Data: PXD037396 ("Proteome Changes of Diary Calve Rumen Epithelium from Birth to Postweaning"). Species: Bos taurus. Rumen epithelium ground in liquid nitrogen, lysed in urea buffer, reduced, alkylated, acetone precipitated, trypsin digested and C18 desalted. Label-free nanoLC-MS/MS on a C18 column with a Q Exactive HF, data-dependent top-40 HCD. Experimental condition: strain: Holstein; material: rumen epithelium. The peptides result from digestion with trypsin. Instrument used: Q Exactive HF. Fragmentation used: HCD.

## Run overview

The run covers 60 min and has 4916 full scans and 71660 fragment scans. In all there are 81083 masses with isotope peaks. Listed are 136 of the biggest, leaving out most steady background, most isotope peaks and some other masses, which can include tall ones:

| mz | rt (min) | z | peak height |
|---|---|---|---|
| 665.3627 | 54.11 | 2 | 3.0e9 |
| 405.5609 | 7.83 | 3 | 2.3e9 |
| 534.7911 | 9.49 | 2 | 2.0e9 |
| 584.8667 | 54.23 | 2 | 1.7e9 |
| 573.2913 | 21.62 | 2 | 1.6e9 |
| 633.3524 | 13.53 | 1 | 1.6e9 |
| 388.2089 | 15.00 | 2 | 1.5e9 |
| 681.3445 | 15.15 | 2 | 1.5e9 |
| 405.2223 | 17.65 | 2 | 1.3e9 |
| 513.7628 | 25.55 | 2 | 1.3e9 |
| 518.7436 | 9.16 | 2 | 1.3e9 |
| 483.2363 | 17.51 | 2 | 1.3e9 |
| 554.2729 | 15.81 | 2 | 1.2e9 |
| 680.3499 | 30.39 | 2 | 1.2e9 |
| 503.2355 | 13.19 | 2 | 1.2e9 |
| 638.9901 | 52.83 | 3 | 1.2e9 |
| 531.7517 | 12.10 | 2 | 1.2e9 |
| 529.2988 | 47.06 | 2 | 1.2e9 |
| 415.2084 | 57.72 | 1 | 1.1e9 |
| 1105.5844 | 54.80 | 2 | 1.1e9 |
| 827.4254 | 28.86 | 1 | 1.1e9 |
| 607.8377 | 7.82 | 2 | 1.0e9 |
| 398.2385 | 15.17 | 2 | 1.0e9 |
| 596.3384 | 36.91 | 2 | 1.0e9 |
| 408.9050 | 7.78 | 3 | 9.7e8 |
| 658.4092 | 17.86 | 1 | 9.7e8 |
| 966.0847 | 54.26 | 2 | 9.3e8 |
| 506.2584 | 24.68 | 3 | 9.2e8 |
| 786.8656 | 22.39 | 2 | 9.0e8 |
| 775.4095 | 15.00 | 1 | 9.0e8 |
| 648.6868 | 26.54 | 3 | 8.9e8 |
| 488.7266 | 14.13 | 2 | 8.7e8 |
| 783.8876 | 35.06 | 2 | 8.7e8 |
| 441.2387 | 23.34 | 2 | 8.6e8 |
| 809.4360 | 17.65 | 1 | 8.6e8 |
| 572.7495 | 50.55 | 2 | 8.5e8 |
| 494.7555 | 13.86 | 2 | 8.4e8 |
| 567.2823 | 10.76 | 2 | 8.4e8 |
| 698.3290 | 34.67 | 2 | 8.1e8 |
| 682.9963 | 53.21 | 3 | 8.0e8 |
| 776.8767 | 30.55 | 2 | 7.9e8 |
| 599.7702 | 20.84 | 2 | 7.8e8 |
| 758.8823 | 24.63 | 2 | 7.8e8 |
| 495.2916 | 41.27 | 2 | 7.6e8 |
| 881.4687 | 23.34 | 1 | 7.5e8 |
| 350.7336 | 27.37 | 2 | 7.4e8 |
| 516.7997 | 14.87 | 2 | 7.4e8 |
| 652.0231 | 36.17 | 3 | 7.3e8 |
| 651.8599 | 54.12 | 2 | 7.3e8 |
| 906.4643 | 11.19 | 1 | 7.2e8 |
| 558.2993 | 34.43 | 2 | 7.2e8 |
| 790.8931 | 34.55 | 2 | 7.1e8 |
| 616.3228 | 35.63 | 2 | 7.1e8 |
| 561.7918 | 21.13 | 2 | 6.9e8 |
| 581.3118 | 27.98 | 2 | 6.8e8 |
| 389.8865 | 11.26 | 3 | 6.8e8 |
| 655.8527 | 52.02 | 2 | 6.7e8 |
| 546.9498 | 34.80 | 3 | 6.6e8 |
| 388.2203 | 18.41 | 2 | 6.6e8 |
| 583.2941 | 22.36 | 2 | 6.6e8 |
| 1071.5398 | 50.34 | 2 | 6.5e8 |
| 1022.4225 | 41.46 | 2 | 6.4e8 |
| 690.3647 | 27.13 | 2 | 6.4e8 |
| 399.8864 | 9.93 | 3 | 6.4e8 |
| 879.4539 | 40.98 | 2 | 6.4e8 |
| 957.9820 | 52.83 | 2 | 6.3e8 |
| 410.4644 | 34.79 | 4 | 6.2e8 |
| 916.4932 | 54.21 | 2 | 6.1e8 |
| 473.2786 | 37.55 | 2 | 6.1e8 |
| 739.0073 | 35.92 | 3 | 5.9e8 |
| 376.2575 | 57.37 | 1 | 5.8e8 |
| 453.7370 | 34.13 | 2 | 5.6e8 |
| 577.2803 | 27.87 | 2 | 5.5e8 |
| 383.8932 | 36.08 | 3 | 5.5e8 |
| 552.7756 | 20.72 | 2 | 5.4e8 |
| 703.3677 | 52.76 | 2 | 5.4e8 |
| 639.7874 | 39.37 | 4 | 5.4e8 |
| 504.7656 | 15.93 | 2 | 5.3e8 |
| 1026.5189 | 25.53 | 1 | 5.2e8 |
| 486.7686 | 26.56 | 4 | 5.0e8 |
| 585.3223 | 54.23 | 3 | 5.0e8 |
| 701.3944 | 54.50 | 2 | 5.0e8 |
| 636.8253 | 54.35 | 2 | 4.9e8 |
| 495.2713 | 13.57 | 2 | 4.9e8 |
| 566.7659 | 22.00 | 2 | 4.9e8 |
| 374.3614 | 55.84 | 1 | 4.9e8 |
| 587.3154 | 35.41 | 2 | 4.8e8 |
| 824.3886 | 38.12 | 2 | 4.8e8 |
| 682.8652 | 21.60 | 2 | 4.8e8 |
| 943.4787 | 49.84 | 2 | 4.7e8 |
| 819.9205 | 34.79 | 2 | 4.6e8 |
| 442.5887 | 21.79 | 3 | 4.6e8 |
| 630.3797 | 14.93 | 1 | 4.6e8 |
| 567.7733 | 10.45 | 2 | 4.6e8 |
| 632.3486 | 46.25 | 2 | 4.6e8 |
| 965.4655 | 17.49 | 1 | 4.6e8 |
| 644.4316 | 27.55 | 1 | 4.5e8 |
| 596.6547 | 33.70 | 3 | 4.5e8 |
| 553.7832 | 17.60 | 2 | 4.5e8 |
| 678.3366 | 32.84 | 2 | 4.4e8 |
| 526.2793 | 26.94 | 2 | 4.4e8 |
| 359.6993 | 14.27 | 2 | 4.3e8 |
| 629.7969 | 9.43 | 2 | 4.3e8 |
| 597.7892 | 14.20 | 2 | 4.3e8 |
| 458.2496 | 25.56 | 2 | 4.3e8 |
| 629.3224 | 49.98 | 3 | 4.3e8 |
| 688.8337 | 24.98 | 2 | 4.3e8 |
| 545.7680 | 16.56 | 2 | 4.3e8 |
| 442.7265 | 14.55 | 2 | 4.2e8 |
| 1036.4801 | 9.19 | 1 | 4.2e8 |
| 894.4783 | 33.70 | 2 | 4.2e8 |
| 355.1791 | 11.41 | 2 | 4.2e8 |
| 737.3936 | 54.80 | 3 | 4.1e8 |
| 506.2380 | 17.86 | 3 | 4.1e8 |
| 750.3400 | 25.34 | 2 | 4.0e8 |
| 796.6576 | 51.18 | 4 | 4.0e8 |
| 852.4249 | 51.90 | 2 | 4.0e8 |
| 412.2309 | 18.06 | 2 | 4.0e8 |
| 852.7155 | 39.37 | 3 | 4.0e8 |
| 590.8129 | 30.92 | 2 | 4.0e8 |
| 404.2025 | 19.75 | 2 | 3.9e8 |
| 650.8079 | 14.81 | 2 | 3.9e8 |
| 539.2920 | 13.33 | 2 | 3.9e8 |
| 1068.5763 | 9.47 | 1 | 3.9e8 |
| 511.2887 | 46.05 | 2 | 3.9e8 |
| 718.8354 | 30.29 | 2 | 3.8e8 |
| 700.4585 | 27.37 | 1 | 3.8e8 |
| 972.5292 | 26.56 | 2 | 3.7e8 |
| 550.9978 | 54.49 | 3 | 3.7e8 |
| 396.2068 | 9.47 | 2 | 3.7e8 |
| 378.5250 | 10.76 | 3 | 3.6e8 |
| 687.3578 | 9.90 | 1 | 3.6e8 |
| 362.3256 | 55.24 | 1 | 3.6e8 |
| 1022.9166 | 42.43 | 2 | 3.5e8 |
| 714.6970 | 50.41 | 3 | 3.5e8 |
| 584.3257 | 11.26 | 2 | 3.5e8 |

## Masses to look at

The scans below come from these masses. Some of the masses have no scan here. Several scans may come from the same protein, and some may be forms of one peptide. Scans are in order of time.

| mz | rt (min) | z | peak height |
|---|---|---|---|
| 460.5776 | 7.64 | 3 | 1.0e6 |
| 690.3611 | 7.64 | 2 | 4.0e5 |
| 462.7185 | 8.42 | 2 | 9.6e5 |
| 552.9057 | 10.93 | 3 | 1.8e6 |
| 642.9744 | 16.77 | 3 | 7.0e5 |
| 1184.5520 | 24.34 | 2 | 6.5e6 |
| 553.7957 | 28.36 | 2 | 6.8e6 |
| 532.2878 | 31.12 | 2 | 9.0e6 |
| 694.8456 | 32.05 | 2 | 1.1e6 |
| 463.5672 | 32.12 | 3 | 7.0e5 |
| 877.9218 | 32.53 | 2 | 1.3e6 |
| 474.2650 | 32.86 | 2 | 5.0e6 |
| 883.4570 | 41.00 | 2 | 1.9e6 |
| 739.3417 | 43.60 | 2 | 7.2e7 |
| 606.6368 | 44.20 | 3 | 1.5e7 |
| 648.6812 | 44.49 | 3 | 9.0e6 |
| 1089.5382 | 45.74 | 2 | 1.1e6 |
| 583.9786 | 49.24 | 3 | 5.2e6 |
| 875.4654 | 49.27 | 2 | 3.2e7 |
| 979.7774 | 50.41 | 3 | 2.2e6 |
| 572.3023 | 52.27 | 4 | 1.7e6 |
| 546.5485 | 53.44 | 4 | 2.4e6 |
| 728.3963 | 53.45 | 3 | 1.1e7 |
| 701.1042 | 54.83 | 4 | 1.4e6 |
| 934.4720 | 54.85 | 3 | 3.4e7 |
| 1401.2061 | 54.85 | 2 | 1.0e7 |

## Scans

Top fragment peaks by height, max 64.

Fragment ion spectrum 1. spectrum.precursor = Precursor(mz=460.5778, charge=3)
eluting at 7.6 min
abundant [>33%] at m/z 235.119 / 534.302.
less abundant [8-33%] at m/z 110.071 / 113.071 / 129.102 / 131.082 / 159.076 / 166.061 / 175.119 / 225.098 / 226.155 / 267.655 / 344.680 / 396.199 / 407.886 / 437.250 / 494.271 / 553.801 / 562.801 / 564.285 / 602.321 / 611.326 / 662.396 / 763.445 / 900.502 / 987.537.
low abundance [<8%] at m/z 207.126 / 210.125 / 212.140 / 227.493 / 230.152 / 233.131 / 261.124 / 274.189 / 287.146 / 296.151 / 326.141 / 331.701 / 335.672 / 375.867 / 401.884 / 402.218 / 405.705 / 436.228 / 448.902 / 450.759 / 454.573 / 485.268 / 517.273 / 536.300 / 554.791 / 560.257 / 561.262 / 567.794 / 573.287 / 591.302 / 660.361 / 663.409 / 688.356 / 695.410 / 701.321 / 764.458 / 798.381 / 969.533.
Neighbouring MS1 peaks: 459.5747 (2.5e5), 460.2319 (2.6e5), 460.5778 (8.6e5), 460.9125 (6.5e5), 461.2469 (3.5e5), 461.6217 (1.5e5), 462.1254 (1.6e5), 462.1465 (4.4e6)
Marked peaks: y1 175.119 | y2 274.189 | y3 437.250 | y4 534.302 | y4^2+ 267.655 | y5 662.396 | y5^2+ 331.701 | y6 763.445 | y7 900.502 | y7^2+ 450.759 | y8 987.537 | y8^2+ 494.271 | y9^2+ 562.801 | y10^2+ 611.326 | y10^3+ 407.886 | b2 159.076 | y4-NH3 517.273 | y8-H2O 969.533 | y8-H2O^2+ 485.268 | y9-H2O^2+ 553.801 | y10-H2O^2+ 602.321 | a2 131.082 | p-H2O^3+ 454.573 | int PH-CO 207.126 | int HS 225.098 | int KP 226.155 | int PH 235.119 | int PY 261.124 | int PHSHT 560.257 | int PHSHTK 688.356 | imm H 110.071
Ranked matches:
- GTPHSHTKPYVR (confidence 0.99)
From: Large ribosomal subunit protein eL18 (RPL18, Q5E973)

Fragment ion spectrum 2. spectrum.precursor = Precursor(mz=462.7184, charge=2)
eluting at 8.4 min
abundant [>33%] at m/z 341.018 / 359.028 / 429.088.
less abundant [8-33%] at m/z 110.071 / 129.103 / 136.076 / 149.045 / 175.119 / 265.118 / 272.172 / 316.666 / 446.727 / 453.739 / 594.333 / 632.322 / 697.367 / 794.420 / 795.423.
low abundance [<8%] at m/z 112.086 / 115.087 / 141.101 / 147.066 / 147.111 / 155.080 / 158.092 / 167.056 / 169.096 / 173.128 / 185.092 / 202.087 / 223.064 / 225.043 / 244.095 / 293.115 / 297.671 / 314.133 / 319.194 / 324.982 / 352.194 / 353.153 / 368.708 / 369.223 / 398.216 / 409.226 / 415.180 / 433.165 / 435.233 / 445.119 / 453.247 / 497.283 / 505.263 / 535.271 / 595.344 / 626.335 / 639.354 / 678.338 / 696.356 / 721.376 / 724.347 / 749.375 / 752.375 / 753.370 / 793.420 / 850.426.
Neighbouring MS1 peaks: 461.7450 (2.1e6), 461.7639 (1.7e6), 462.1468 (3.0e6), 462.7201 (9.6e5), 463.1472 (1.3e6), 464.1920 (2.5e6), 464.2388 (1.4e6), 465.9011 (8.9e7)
Marked peaks: y1 147.111 | y3 319.194 | y5 535.271 | y6 632.322 | y6^2+ 316.666 | b2 293.115 | y1-H2O 129.103 | a2 265.118 | imm Y 136.076
Ranked matches:
- YEPSETAK (confidence 0.95)
From: 1-phosphatidylinositol 4,5-bisphosphate phosphodiesterase delta-1 (PLCD1, P10895)

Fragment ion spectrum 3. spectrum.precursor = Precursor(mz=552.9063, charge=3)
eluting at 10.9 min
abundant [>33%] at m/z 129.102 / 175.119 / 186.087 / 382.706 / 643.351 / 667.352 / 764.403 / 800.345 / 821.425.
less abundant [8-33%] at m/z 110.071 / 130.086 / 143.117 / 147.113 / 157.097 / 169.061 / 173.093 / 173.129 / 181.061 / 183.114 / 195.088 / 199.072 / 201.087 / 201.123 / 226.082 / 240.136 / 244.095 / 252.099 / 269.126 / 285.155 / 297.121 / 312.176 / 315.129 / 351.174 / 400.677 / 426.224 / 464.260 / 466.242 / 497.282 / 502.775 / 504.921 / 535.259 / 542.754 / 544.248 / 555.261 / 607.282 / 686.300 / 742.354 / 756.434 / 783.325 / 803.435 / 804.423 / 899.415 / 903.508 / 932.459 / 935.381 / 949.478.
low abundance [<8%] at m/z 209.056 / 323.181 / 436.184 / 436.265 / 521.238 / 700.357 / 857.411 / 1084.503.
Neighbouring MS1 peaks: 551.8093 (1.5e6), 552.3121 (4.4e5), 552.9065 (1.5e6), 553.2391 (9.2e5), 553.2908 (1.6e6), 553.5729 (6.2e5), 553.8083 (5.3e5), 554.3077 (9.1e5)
Marked peaks: y1 175.119 | y2 312.176 | y3 426.224 | y4 555.261 | y5 686.300 | y6 800.345 | y6^2+ 400.677 | y7 899.415 | y9 1084.503 | y9^2+ 542.754 | y10^2+ 607.282 | b2 244.095 | b3 315.129 | y4-H2O^2+ 269.126 | y6-NH3 783.325 | b2-H2O 226.082 | b3-H2O 297.121 | int GQV 285.155 | imm H 110.071
Ranked matches:
- ENAEEGQVNMENHR (confidence 0.99)
From: CD99 molecule (CD99, A0A3Q1NN33)

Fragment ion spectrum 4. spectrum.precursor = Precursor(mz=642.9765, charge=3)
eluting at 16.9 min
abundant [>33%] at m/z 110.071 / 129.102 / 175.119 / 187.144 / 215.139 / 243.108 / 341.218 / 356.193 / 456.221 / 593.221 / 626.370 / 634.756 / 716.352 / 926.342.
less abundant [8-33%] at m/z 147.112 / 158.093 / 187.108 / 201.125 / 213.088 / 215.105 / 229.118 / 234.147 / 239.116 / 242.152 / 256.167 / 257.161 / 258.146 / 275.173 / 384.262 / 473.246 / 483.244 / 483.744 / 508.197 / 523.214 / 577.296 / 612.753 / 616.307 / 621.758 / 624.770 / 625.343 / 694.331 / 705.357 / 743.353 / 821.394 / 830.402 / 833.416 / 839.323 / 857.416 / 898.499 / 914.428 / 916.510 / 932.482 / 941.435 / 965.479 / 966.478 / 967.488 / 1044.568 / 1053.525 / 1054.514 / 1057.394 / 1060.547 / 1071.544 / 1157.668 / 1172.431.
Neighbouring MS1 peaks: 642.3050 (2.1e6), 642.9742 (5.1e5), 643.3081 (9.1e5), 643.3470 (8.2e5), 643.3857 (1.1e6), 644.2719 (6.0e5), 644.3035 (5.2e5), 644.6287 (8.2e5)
Marked peaks: y1 175.119 | y5 577.296 | y6 705.357 | y7 833.416 | y8 932.482 | y9 1060.547 | y14^2+ 821.394 | y16^2+ 914.428 | b2 215.105 | y1-NH3 158.093 | y2-NH3 257.161 | a2 187.108 | a3 258.146 | imm H 110.071
Ranked matches:
- VDAC[Carbamidomethyl]GQHVQVQQSESVR (confidence 0.99)
From: Desmoglein 3 (DSG3, E1BM91)

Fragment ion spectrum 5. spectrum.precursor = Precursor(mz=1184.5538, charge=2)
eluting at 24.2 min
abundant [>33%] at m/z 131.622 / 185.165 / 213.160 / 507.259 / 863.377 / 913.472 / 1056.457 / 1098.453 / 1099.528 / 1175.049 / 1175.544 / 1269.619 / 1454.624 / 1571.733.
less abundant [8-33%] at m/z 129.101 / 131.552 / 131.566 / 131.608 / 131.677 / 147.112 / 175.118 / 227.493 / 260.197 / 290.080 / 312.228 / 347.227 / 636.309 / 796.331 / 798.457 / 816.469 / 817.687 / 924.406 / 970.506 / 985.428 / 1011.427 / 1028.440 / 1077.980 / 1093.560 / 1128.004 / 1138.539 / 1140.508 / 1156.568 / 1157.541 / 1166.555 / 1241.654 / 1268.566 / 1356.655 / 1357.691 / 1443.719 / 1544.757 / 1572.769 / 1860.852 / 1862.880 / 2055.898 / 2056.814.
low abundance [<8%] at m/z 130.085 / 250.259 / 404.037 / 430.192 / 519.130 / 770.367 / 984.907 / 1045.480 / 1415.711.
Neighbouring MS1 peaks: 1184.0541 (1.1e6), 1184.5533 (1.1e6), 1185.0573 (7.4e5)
Marked peaks: y1 147.112 | y2 260.197 | y3 347.227 | y4 507.259 | y5 636.309 | y6 796.331 | y7 924.406 | y8 1011.427 | y9 1098.453 | y11 1268.566 | y13 1454.624 | y15^2+ 863.377 | y18^2+ 984.907 | y19 2055.898 | y19^2+ 1028.440 | y20^2+ 1077.980 | b2 213.160 | b3 312.228 | b8 798.457 | b9 913.472 | b10 970.506 | b11 1099.528 | b12 1156.568 | b13 1269.619 | b14 1356.655 | b15 1443.719 | b18 1860.852 | y1-H2O 129.101 | y1-NH3 130.085 | b12-H2O 1138.539 | a2 185.165 | a13 1241.654 | a15 1415.711 | p-H2O^2+ 1175.049 | p-NH3^2+ 1175.544 | int C[Carbamidomethyl]E 290.080
Ranked matches:
- LVVSGADRDGEGLSSQC[Carbamidomethyl]EC[Carbamidomethyl]SIK selected as M+1 (confidence 0.99)
From: Desmoglein 3 (DSG3, E1BM91)

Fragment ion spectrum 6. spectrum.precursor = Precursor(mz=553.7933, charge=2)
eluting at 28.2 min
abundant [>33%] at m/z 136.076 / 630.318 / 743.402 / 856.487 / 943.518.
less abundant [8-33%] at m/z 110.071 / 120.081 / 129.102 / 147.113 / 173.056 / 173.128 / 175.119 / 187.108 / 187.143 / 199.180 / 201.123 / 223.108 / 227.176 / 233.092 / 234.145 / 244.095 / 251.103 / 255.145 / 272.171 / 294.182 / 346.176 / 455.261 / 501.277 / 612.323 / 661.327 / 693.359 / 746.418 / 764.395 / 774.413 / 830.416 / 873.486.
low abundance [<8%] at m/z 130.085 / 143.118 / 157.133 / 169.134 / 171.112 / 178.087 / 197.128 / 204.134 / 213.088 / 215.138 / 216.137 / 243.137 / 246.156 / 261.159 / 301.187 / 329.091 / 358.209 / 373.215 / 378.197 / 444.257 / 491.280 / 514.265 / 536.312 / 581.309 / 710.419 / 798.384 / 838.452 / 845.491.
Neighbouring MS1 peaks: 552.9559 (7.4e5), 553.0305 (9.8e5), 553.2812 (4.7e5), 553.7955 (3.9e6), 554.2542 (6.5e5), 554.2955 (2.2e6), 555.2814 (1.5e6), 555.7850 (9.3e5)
Marked peaks: y1 175.119 | y2 272.171 | y3 373.215 | y4 501.277 | y5 630.318 | y6 743.402 | y7 856.487 | y8 943.518 | b2 251.103 | y2-NH3 255.145 | b2-H2O 233.092 | b3-H2O 346.176 | a2 223.108 | int SI-CO 173.128 | int IL-CO 199.180 | int SI 201.123 | int IL 227.176 | imm Y 136.076
Ranked matches:
- YSILEQTPR (confidence 0.99)
From: Desmocollin-3 (DSC3, Q28060)

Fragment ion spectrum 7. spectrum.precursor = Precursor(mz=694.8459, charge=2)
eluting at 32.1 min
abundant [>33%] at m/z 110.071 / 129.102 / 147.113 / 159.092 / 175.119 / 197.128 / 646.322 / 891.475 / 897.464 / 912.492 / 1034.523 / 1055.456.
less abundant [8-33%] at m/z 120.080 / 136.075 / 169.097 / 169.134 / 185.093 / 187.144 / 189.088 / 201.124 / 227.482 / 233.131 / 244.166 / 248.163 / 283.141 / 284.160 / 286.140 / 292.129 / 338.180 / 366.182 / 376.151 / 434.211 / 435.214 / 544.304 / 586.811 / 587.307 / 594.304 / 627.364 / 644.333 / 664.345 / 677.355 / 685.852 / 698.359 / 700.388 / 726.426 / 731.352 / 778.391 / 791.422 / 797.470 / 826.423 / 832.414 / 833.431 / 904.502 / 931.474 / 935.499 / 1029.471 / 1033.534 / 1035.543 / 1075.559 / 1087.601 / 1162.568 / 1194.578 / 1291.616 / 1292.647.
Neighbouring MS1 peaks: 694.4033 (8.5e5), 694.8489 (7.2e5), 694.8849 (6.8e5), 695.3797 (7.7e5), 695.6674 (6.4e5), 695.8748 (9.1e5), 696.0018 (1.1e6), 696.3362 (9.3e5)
Marked peaks: y1 147.113 | y2 244.166 | y5 627.364 | y6 726.426 | y7 797.470 | y8 912.492 | y9 1075.559 | y10^2+ 586.811 | y1-H2O 129.102 | a2 189.088 | a3 286.140 | p-H2O^2+ 685.852 | int PYD 376.151 | imm H 110.071 | imm F 120.080 | imm Y 136.075 | y10^2+ 13C 587.307
Ranked matches:
- ESPYDAVVFHPK (confidence 0.99)
From: Porphobilinogen deaminase (HMBS, Q2KIN5)

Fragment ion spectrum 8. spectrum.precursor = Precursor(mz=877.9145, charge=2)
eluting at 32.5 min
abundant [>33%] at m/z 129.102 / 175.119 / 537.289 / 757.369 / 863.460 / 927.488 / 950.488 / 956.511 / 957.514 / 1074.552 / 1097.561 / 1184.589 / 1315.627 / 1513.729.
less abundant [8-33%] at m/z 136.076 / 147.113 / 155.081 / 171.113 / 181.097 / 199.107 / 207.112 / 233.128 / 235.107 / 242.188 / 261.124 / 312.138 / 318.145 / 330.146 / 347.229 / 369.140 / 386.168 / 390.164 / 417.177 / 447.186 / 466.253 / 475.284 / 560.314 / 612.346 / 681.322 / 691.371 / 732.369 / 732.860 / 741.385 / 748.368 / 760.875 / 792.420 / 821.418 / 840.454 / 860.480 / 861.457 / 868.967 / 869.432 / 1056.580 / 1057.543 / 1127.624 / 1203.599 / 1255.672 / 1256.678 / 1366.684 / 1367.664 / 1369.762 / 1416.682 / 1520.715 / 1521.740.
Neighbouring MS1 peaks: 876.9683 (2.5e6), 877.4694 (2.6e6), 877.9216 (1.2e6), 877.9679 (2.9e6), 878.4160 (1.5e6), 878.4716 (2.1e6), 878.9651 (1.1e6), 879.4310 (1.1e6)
Marked peaks: y1 147.113 | y3 347.229 | y4 475.284 | y5 612.346 | y6 741.385 | y7 840.454 | y8 927.488 | y9 1074.552 | y10 1203.599 | y11 1366.684 | y12^2+ 732.369 | y13 1520.715 | y13^2+ 760.875 | b2 235.107 | y1-H2O 129.102 | y9-NH3 1057.543 | a2 207.112 | int GPY 318.145 | int PYE 390.164 | int GPYE 447.186 | imm Y 136.076
Ranked matches:
- YAGPYEFSVEHQSLK (confidence 0.90)
From: Desmoglein 3 (DSG3, E1BM91)
Likely interfering peptide: LKPTMSFSATSASSLAR [z=2] - y1 175.119 | b2 242.188 | y7 691.371 | y8 792.420 | y9 863.460 | y10 950.488 | y11 1097.561 | y12 1184.589 | y13 1315.627 | y14 1416.682 | y15 1513.729

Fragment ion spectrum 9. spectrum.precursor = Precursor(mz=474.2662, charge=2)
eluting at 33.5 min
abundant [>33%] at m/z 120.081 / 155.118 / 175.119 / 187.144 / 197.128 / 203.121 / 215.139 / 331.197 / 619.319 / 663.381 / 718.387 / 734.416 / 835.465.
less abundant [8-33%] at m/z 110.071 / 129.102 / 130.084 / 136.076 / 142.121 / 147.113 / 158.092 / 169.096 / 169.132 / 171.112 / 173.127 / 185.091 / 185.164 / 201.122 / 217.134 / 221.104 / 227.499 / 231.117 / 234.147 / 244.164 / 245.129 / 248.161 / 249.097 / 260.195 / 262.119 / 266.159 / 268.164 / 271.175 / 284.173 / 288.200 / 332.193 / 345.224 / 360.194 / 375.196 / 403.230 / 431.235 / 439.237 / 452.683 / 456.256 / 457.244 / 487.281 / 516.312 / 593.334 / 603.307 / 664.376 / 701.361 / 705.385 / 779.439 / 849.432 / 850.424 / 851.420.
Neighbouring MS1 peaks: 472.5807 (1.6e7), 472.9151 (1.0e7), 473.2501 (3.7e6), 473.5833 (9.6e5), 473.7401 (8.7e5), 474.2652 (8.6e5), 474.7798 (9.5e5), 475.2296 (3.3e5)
Marked peaks: y1 147.113 | y2 234.147 | y3 331.197 | y6 705.385 | y1-H2O 129.102 | y1-NH3 130.084 | a2 215.139 | imm F 120.081
Ranked matches:
- EIFNIPSK (confidence 0.90)
From: Desmocollin-3 (DSC3, Q28060)

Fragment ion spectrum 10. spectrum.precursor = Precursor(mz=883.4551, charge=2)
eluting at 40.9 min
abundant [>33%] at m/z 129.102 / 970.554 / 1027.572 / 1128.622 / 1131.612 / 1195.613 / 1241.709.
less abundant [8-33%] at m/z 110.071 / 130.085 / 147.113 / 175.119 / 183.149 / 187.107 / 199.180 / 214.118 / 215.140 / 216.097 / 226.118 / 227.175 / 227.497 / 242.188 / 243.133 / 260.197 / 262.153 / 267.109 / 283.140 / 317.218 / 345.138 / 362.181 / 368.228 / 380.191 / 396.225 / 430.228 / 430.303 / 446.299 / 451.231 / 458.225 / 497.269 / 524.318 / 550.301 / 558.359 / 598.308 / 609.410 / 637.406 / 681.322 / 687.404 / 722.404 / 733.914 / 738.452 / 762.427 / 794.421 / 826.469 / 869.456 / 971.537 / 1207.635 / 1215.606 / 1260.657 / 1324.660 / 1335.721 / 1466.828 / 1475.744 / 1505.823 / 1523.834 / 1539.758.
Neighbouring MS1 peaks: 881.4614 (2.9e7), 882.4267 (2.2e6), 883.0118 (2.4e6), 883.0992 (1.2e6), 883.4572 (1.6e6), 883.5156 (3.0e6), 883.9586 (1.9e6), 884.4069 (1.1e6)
Marked peaks: y1 175.119 | y2 262.153 | y7 869.456 | y11 1195.613 | y11^2+ 598.308 | y12 1324.660 | y14 1539.758 | b2 227.175 | y11-CH4SO 1131.612 | y12-CH4SO 1260.657 | y14-CH4SO 1475.744 | a2 199.180
Ranked matches:
- IISQEPAGTSM[Oxidation]FLLSR (confidence 0.90)
From: Desmoglein 3 (DSG3, E1BM91)
Likely interfering peptide: LKGPQITGPSVEGALGLK [z=2] - y1 147.113 | b2 242.188 | y2 260.197 | y3 317.218 | y4 430.303 | b5 524.318 | y6 558.359 | b6 637.406 | y7 687.404 | b7 738.452 | y10 970.554 | y11 1027.572 | y12 1128.622 | y13 1241.709 | b14 1335.721 | y15 1466.828

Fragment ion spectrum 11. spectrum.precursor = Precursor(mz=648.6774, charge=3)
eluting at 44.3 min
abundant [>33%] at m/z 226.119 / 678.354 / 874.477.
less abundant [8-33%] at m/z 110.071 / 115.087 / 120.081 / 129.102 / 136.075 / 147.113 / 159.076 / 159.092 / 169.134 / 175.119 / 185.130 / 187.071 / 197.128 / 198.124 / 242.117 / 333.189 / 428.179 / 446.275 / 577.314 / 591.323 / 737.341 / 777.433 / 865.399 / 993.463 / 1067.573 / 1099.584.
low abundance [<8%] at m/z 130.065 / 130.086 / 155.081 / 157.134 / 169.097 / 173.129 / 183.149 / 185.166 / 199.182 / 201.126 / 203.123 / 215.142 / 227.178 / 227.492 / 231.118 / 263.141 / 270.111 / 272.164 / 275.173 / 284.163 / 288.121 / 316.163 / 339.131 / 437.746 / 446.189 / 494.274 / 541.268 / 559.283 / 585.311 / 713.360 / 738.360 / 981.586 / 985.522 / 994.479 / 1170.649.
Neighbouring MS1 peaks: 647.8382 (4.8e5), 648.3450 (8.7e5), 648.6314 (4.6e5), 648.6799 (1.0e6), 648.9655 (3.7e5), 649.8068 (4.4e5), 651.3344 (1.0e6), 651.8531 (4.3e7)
Marked peaks: y1 175.119 | y4 494.274 | y5 591.323 | y6 678.354 | y7 777.433 | y8 874.477 | y8^2+ 437.746 | y10 1099.584 | y11 1170.649 | b2 187.071 | b3 288.121 | b5 446.189 | b6 559.283 | y9-NH3 985.522 | y11-NH3^2+ 577.314 | b3-H2O 270.111 | b5-H2O 428.179 | b6-H2O 541.268 | a2 159.076 | int PG 155.081 | int AL-CO 157.134 | int AP 169.097 | int PV-CO 169.134 | int AL 185.130 | int PV 197.128 | int PQ-CO 198.124 | int LL-CO 199.182 | int LT 215.142 | int PQ 226.119 | int LL 227.178 | int SPG 242.117 | int VY 263.141 | int SAL 272.164 | int PVS 284.163 | imm Y 136.075
Ranked matches:
- DATSALLTAPQPVSPGVYR selected as M+1 (confidence 0.99)
From: Desmoglein 3 (DSG3, E1BM91)

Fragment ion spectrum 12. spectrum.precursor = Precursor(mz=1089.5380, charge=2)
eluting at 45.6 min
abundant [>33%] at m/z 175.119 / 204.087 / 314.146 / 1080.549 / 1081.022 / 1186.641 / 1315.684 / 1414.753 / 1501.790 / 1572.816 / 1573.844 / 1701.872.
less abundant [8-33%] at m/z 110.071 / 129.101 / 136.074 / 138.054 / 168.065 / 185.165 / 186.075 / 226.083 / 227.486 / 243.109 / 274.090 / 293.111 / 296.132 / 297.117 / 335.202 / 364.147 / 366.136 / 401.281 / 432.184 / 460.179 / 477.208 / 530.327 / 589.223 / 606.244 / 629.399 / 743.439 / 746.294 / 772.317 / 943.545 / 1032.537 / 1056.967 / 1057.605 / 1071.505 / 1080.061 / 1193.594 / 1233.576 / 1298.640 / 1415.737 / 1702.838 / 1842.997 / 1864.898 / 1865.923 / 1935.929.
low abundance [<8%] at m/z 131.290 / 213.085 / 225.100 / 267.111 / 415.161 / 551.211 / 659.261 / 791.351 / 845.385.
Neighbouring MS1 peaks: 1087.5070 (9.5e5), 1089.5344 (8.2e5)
Marked peaks: y1 175.119 | y3 401.281 | y4 530.327 | y5 629.399 | y6 743.439 | y8 943.545 | y9 1057.605 | y10 1186.641 | y11 1315.684 | y12 1414.753 | y13 1501.790 | y14 1572.816 | y15 1701.872 | y16 1864.898 | y17 1935.929 | b2 243.109 | b3 314.146 | b4 477.208 | b5 606.244 | y11-NH3 1298.640 | b2-H2O 225.100 | b2-NH3 226.083 | b3-H2O 296.132 | b3-NH3 297.117 | b4-NH3 460.179 | b5-NH3 589.223 | b8-H2O 845.385 | p-H2O^2+ 1080.549 | p-NH3^2+ 1081.022 | int YE 293.111 | int AYE 364.147 | imm Y 136.074
Ranked matches:
- QNAYEASVEENTVNVEILR (confidence 0.99)
From: Desmocollin-3 (DSC3, Q28060)

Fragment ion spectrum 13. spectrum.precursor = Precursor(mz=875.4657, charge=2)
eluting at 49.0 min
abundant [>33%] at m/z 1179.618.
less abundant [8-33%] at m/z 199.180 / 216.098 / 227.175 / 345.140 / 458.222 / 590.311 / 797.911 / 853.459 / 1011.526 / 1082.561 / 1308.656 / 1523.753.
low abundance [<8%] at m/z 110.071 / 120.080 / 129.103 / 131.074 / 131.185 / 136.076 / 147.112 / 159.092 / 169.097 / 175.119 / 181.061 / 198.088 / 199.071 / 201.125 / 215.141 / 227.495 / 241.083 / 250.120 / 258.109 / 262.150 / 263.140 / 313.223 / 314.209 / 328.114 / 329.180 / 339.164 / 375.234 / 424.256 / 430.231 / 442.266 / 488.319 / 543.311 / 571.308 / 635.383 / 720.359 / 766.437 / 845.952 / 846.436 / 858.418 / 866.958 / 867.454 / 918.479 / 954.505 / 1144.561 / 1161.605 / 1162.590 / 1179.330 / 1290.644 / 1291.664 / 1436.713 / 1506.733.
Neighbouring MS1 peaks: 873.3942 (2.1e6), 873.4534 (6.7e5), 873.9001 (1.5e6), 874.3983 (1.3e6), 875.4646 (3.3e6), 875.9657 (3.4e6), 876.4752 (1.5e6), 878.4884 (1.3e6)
Against scan 10, this peptide measures about 15.98 Da lighter. Shared peaks include scan 10's b2, y1 and y2. Shifted by that mass, divided by the ion's charge: that scan's y7 to 853.459, y11 to 1179.618, y11^2+ to 590.311, y12 to 1308.656, y14 to 1523.753.
Marked peaks: y1 175.119 | y2 262.150 | y3 375.234 | y4 488.319 | y5 635.383 | y7 853.459 | y8 954.505 | y9 1011.526 | y10 1082.561 | y11 1179.618 | y11^2+ 590.311 | y12 1308.656 | y13 1436.713 | y14 1523.753 | b2 227.175 | b3 314.209 | b4 442.266 | b5 571.308 | y11-H2O 1161.605 | y11-NH3 1162.590 | y12-H2O 1290.644 | y14-NH3 1506.733 | b4-H2O 424.256 | a2 199.180 | a5 543.311 | p-NH3^2+ 866.958 | int PA 169.097 | int SQ-H2O 198.088 | int IS 201.125 | int SQ 216.098 | int QE 258.109 | int ISQ 329.180 | int SQE 345.140 | int ISQE 458.222 | imm F 120.080 | p-NH3^2+ 13C 867.454
Ranked matches:
- IISQEPAGTSMFLLSR (confidence 0.99)
From: Desmoglein 3 (DSG3, E1BM91)

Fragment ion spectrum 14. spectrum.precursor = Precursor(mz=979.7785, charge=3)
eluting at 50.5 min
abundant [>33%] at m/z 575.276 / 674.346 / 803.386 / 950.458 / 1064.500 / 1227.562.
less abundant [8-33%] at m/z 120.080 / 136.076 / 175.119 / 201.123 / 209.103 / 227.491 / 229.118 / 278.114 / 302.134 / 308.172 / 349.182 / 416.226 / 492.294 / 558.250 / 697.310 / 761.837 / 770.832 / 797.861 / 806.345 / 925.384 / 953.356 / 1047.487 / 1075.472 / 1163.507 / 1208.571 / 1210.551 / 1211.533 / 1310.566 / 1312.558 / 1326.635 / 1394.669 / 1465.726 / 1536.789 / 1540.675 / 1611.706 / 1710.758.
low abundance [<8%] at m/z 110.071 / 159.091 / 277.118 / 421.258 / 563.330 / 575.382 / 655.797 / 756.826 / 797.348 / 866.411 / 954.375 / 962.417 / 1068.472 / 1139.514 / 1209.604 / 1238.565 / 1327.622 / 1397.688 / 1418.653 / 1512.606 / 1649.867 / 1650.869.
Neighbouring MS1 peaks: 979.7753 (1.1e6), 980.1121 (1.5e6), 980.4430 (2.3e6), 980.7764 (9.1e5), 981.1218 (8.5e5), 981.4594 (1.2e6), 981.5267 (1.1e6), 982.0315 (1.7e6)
Marked peaks: y1 175.119 | y3 349.182 | y5 575.276 | y6 674.346 | y7 803.386 | y8 950.458 | y9 1064.500 | y10 1227.562 | y11 1326.635 | y12 1397.688 | b2 229.118 | b8 953.356 | b10 1163.507 | b11 1310.566 | b11^2+ 655.797 | b13 1540.675 | b13^2+ 770.832 | b14 1611.706 | b14^2+ 806.345 | b15 1710.758 | y5-NH3 558.250 | y9-NH3 1047.487 | y10-NH3 1210.551 | b12-H2O^2+ 697.310 | b13-H2O^2+ 761.837 | b14-H2O^2+ 797.348 | a2 201.123 | int FE 277.118 | int YN 278.114 | int TEA 302.134 | imm H 110.071 | imm F 120.080 | imm Y 136.076
Ranked matches:
- VEDENDNHPIFTEAVYNFEVPESSR (confidence 0.99)
From: Desmocollin-3 (DSC3, Q28060)
Likely interfering peptide: AHVLAASVEQATENFLEK [z=2] - b2 209.103 | b3 308.172 | b4 421.258 | b5 492.294 | b6 563.330 | y10 1208.571

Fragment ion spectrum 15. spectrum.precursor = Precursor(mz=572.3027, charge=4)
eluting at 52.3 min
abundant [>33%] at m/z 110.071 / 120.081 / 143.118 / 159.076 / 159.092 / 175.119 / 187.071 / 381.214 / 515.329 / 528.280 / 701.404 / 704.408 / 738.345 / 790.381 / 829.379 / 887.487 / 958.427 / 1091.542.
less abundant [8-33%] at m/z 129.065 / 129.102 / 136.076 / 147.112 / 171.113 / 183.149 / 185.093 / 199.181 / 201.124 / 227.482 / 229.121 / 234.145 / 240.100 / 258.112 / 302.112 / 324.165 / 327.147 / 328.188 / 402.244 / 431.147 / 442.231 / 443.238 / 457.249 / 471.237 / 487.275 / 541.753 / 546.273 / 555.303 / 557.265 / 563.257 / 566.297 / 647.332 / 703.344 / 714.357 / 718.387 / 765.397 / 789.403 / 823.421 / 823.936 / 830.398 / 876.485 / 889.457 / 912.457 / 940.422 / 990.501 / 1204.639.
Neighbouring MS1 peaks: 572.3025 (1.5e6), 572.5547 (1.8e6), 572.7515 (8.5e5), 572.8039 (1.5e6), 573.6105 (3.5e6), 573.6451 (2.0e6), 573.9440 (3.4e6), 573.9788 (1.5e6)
Marked peaks: y1 175.119 | y4 566.297 | y5 703.344 | y6 790.381 | y7 889.457 | y8 990.501 | y9 1091.542 | y9^2+ 546.273 | y10 1204.639 | y15^2+ 823.421 | b2 171.113 | a2 143.118 | int SVH 324.165 | int PSTGV 442.231 | int FSVH 471.237 | imm H 110.071 | imm F 120.081 | imm Y 136.076
Ranked matches:
- GLFSVHPSTGVITTVSHYLDR (confidence 0.99)
From: Desmocollin-3 (DSC3, Q28060)

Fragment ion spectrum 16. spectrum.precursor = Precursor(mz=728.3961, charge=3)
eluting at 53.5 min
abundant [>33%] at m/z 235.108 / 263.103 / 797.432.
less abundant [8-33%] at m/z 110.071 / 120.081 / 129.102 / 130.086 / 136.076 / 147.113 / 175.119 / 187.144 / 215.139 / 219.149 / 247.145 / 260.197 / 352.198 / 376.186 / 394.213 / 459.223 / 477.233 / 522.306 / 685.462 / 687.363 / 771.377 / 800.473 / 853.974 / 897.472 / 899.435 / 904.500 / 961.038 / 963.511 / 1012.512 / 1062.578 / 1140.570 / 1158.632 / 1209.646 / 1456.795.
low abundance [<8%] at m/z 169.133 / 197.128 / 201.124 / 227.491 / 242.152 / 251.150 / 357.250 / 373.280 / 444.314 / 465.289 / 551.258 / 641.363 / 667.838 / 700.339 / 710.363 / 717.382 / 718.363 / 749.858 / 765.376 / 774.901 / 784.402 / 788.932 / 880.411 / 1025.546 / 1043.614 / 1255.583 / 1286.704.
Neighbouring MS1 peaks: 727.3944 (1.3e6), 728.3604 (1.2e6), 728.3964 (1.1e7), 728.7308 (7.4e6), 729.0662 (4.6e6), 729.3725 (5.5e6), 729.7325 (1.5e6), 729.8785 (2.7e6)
Marked peaks: y1 147.113 | y2 260.197 | y3 373.280 | y3^2+ 187.144 | y4 444.314 | y6 685.462 | y7 800.473 | y9 1043.614 | y9^2+ 522.306 | y10 1158.632 | y11 1286.704 | y13 1456.795 | y14^2+ 797.432 | y15^2+ 853.974 | y16^2+ 904.500 | y17^2+ 961.038 | b2 263.103 | b3 376.186 | b4 477.233 | b7 784.402 | b8 897.472 | b9 1025.546 | b10 1140.570 | b11 1255.583 | b13^2+ 749.858 | y1-H2O 129.102 | y1-NH3 130.086 | y14-NH3^2+ 788.932 | b4-H2O 459.223 | a2 235.108 | int LT-H2O 197.128 | int LT 215.139 | int LH 251.150 | int TLH 352.198 | imm H 110.071 | imm F 120.081
Ranked matches:
- DFLTLHGLQDDKDLQALLK (confidence 0.99)
From: 1-phosphatidylinositol 4,5-bisphosphate phosphodiesterase delta-1 (PLCD1, P10895)

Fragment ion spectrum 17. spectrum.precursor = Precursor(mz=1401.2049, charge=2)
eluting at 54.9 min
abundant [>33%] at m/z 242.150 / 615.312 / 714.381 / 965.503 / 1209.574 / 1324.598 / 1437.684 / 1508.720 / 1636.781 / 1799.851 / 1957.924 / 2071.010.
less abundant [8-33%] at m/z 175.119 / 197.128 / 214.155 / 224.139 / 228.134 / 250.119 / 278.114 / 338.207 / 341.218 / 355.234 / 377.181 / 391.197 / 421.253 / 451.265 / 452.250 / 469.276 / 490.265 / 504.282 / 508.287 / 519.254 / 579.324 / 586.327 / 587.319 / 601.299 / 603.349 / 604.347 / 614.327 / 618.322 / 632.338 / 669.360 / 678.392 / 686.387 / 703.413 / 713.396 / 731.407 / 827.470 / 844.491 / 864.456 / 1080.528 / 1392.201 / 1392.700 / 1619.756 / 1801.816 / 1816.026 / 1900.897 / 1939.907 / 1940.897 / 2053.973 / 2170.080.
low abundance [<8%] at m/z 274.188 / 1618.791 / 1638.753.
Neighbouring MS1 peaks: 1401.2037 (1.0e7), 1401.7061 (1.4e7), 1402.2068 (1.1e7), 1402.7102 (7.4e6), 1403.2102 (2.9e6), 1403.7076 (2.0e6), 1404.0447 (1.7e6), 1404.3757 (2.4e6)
Marked peaks: y1 175.119 | y2 274.188 | y3 421.253 | y4 508.287 | y5 579.324 | y6 678.392 | y8 864.456 | y9 965.503 | y10 1080.528 | y11 1209.574 | y12 1324.598 | y13 1437.684 | y14 1508.720 | y15 1636.781 | y16 1799.851 | y17 1900.897 | y18 1957.924 | y19 2071.010 | y20 2170.080 | b2 242.150 | b3 355.234 | b4 469.276 | b5 632.338 | b6 731.407 | b7 844.491 | y15-NH3 1619.756 | y18-H2O 1939.907 | y18-NH3 1940.897 | y19-NH3 2053.973 | b2-H2O 224.139 | b3-NH3 338.207 | b4-H2O 451.265 | b4-NH3 452.250 | b5-H2O 614.327 | b5-NH3 615.312 | b6-H2O 713.396 | b6-NH3 714.381 | b7-NH3 827.470 | a2 214.155 | a5 604.347 | a6 703.413 | p-H2O^2+ 1392.201 | p-NH3^2+ 1392.700 | int IN 228.134 | int NY-CO 250.119 | int NY 278.114 | int LIN 341.218 | int NYV 377.181 | int INY 391.197 | int INYV 490.265 | int LINY 504.282
Ranked matches:
- QLINYVLGTYQAIDEDTGEVASFVR (confidence 0.99)
From: Desmoglein 3 (DSG3, E1BM91)

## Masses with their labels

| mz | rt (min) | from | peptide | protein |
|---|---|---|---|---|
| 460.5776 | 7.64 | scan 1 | GTPHSHTKPYVR | RPL18 |
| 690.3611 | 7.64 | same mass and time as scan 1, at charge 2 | GTPHSHTKPYVR | RPL18 |
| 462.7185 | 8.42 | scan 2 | YEPSETAK | PLCD1 |
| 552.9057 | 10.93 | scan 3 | ENAEEGQVNMENHR | CD99 |
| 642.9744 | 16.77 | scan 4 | VDAC[Carbamidomethyl]GQHVQVQQSESVR | DSG3 |
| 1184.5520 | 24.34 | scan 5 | LVVSGADRDGEGLSSQC[Carbamidomethyl]EC[Carbamidomethyl]SIK selected as M+1 | DSG3 |
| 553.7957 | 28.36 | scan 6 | YSILEQTPR | DSC3 |
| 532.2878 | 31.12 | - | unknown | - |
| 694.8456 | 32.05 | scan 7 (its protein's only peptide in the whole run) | ESPYDAVVFHPK | HMBS (rests on one peptide) |
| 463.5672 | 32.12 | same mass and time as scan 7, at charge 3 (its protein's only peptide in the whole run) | ESPYDAVVFHPK | HMBS (rests on one peptide) |
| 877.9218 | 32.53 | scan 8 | YAGPYEFSVEHQSLK | DSG3 |
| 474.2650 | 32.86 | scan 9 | EIFNIPSK | DSC3 |
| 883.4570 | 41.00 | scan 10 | IISQEPAGTSM[Oxidation]FLLSR | DSG3 |
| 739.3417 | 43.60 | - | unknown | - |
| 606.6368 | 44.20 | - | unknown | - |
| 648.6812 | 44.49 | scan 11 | DATSALLTAPQPVSPGVYR selected as M+1 | DSG3 |
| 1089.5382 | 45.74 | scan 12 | QNAYEASVEENTVNVEILR | DSC3 |
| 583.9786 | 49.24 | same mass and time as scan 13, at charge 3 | IISQEPAGTSMFLLSR | DSG3 |
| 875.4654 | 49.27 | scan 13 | IISQEPAGTSMFLLSR | DSG3 |
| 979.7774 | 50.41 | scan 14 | VEDENDNHPIFTEAVYNFEVPESSR | DSC3 |
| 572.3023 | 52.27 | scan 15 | GLFSVHPSTGVITTVSHYLDR | DSC3 |
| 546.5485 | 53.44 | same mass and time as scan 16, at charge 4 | DFLTLHGLQDDKDLQALLK | PLCD1 |
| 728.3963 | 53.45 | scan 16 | DFLTLHGLQDDKDLQALLK | PLCD1 |
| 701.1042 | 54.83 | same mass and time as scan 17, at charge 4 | QLINYVLGTYQAIDEDTGEVASFVR | DSG3 |
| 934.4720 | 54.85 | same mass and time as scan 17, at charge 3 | QLINYVLGTYQAIDEDTGEVASFVR | DSG3 |
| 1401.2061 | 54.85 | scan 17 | QLINYVLGTYQAIDEDTGEVASFVR | DSG3 |

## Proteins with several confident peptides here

- Scans 2 and 16: 2 peptides of 1-phosphatidylinositol 4,5-bisphosphate phosphodiesterase delta-1 (PLCD1, P10895). These scans cover residues 6-24 and 258-265 of its 756 residues.
- Scans 4, 5, 8, 10, 11, 13 and 17: 6 peptides of Desmoglein 3 (DSG3, E1BM91). These scans cover residues 197-212, 234-255, 399-423, 520-534, 545-563 and 868-884 of its 988 residues.
- Scans 6, 9, 12, 14 and 15: 5 peptides of Desmocollin-3 (DSC3, Q28060). These scans cover residues 34-41, 232-256, 281-289, 292-312 and 356-374 of its 896 residues.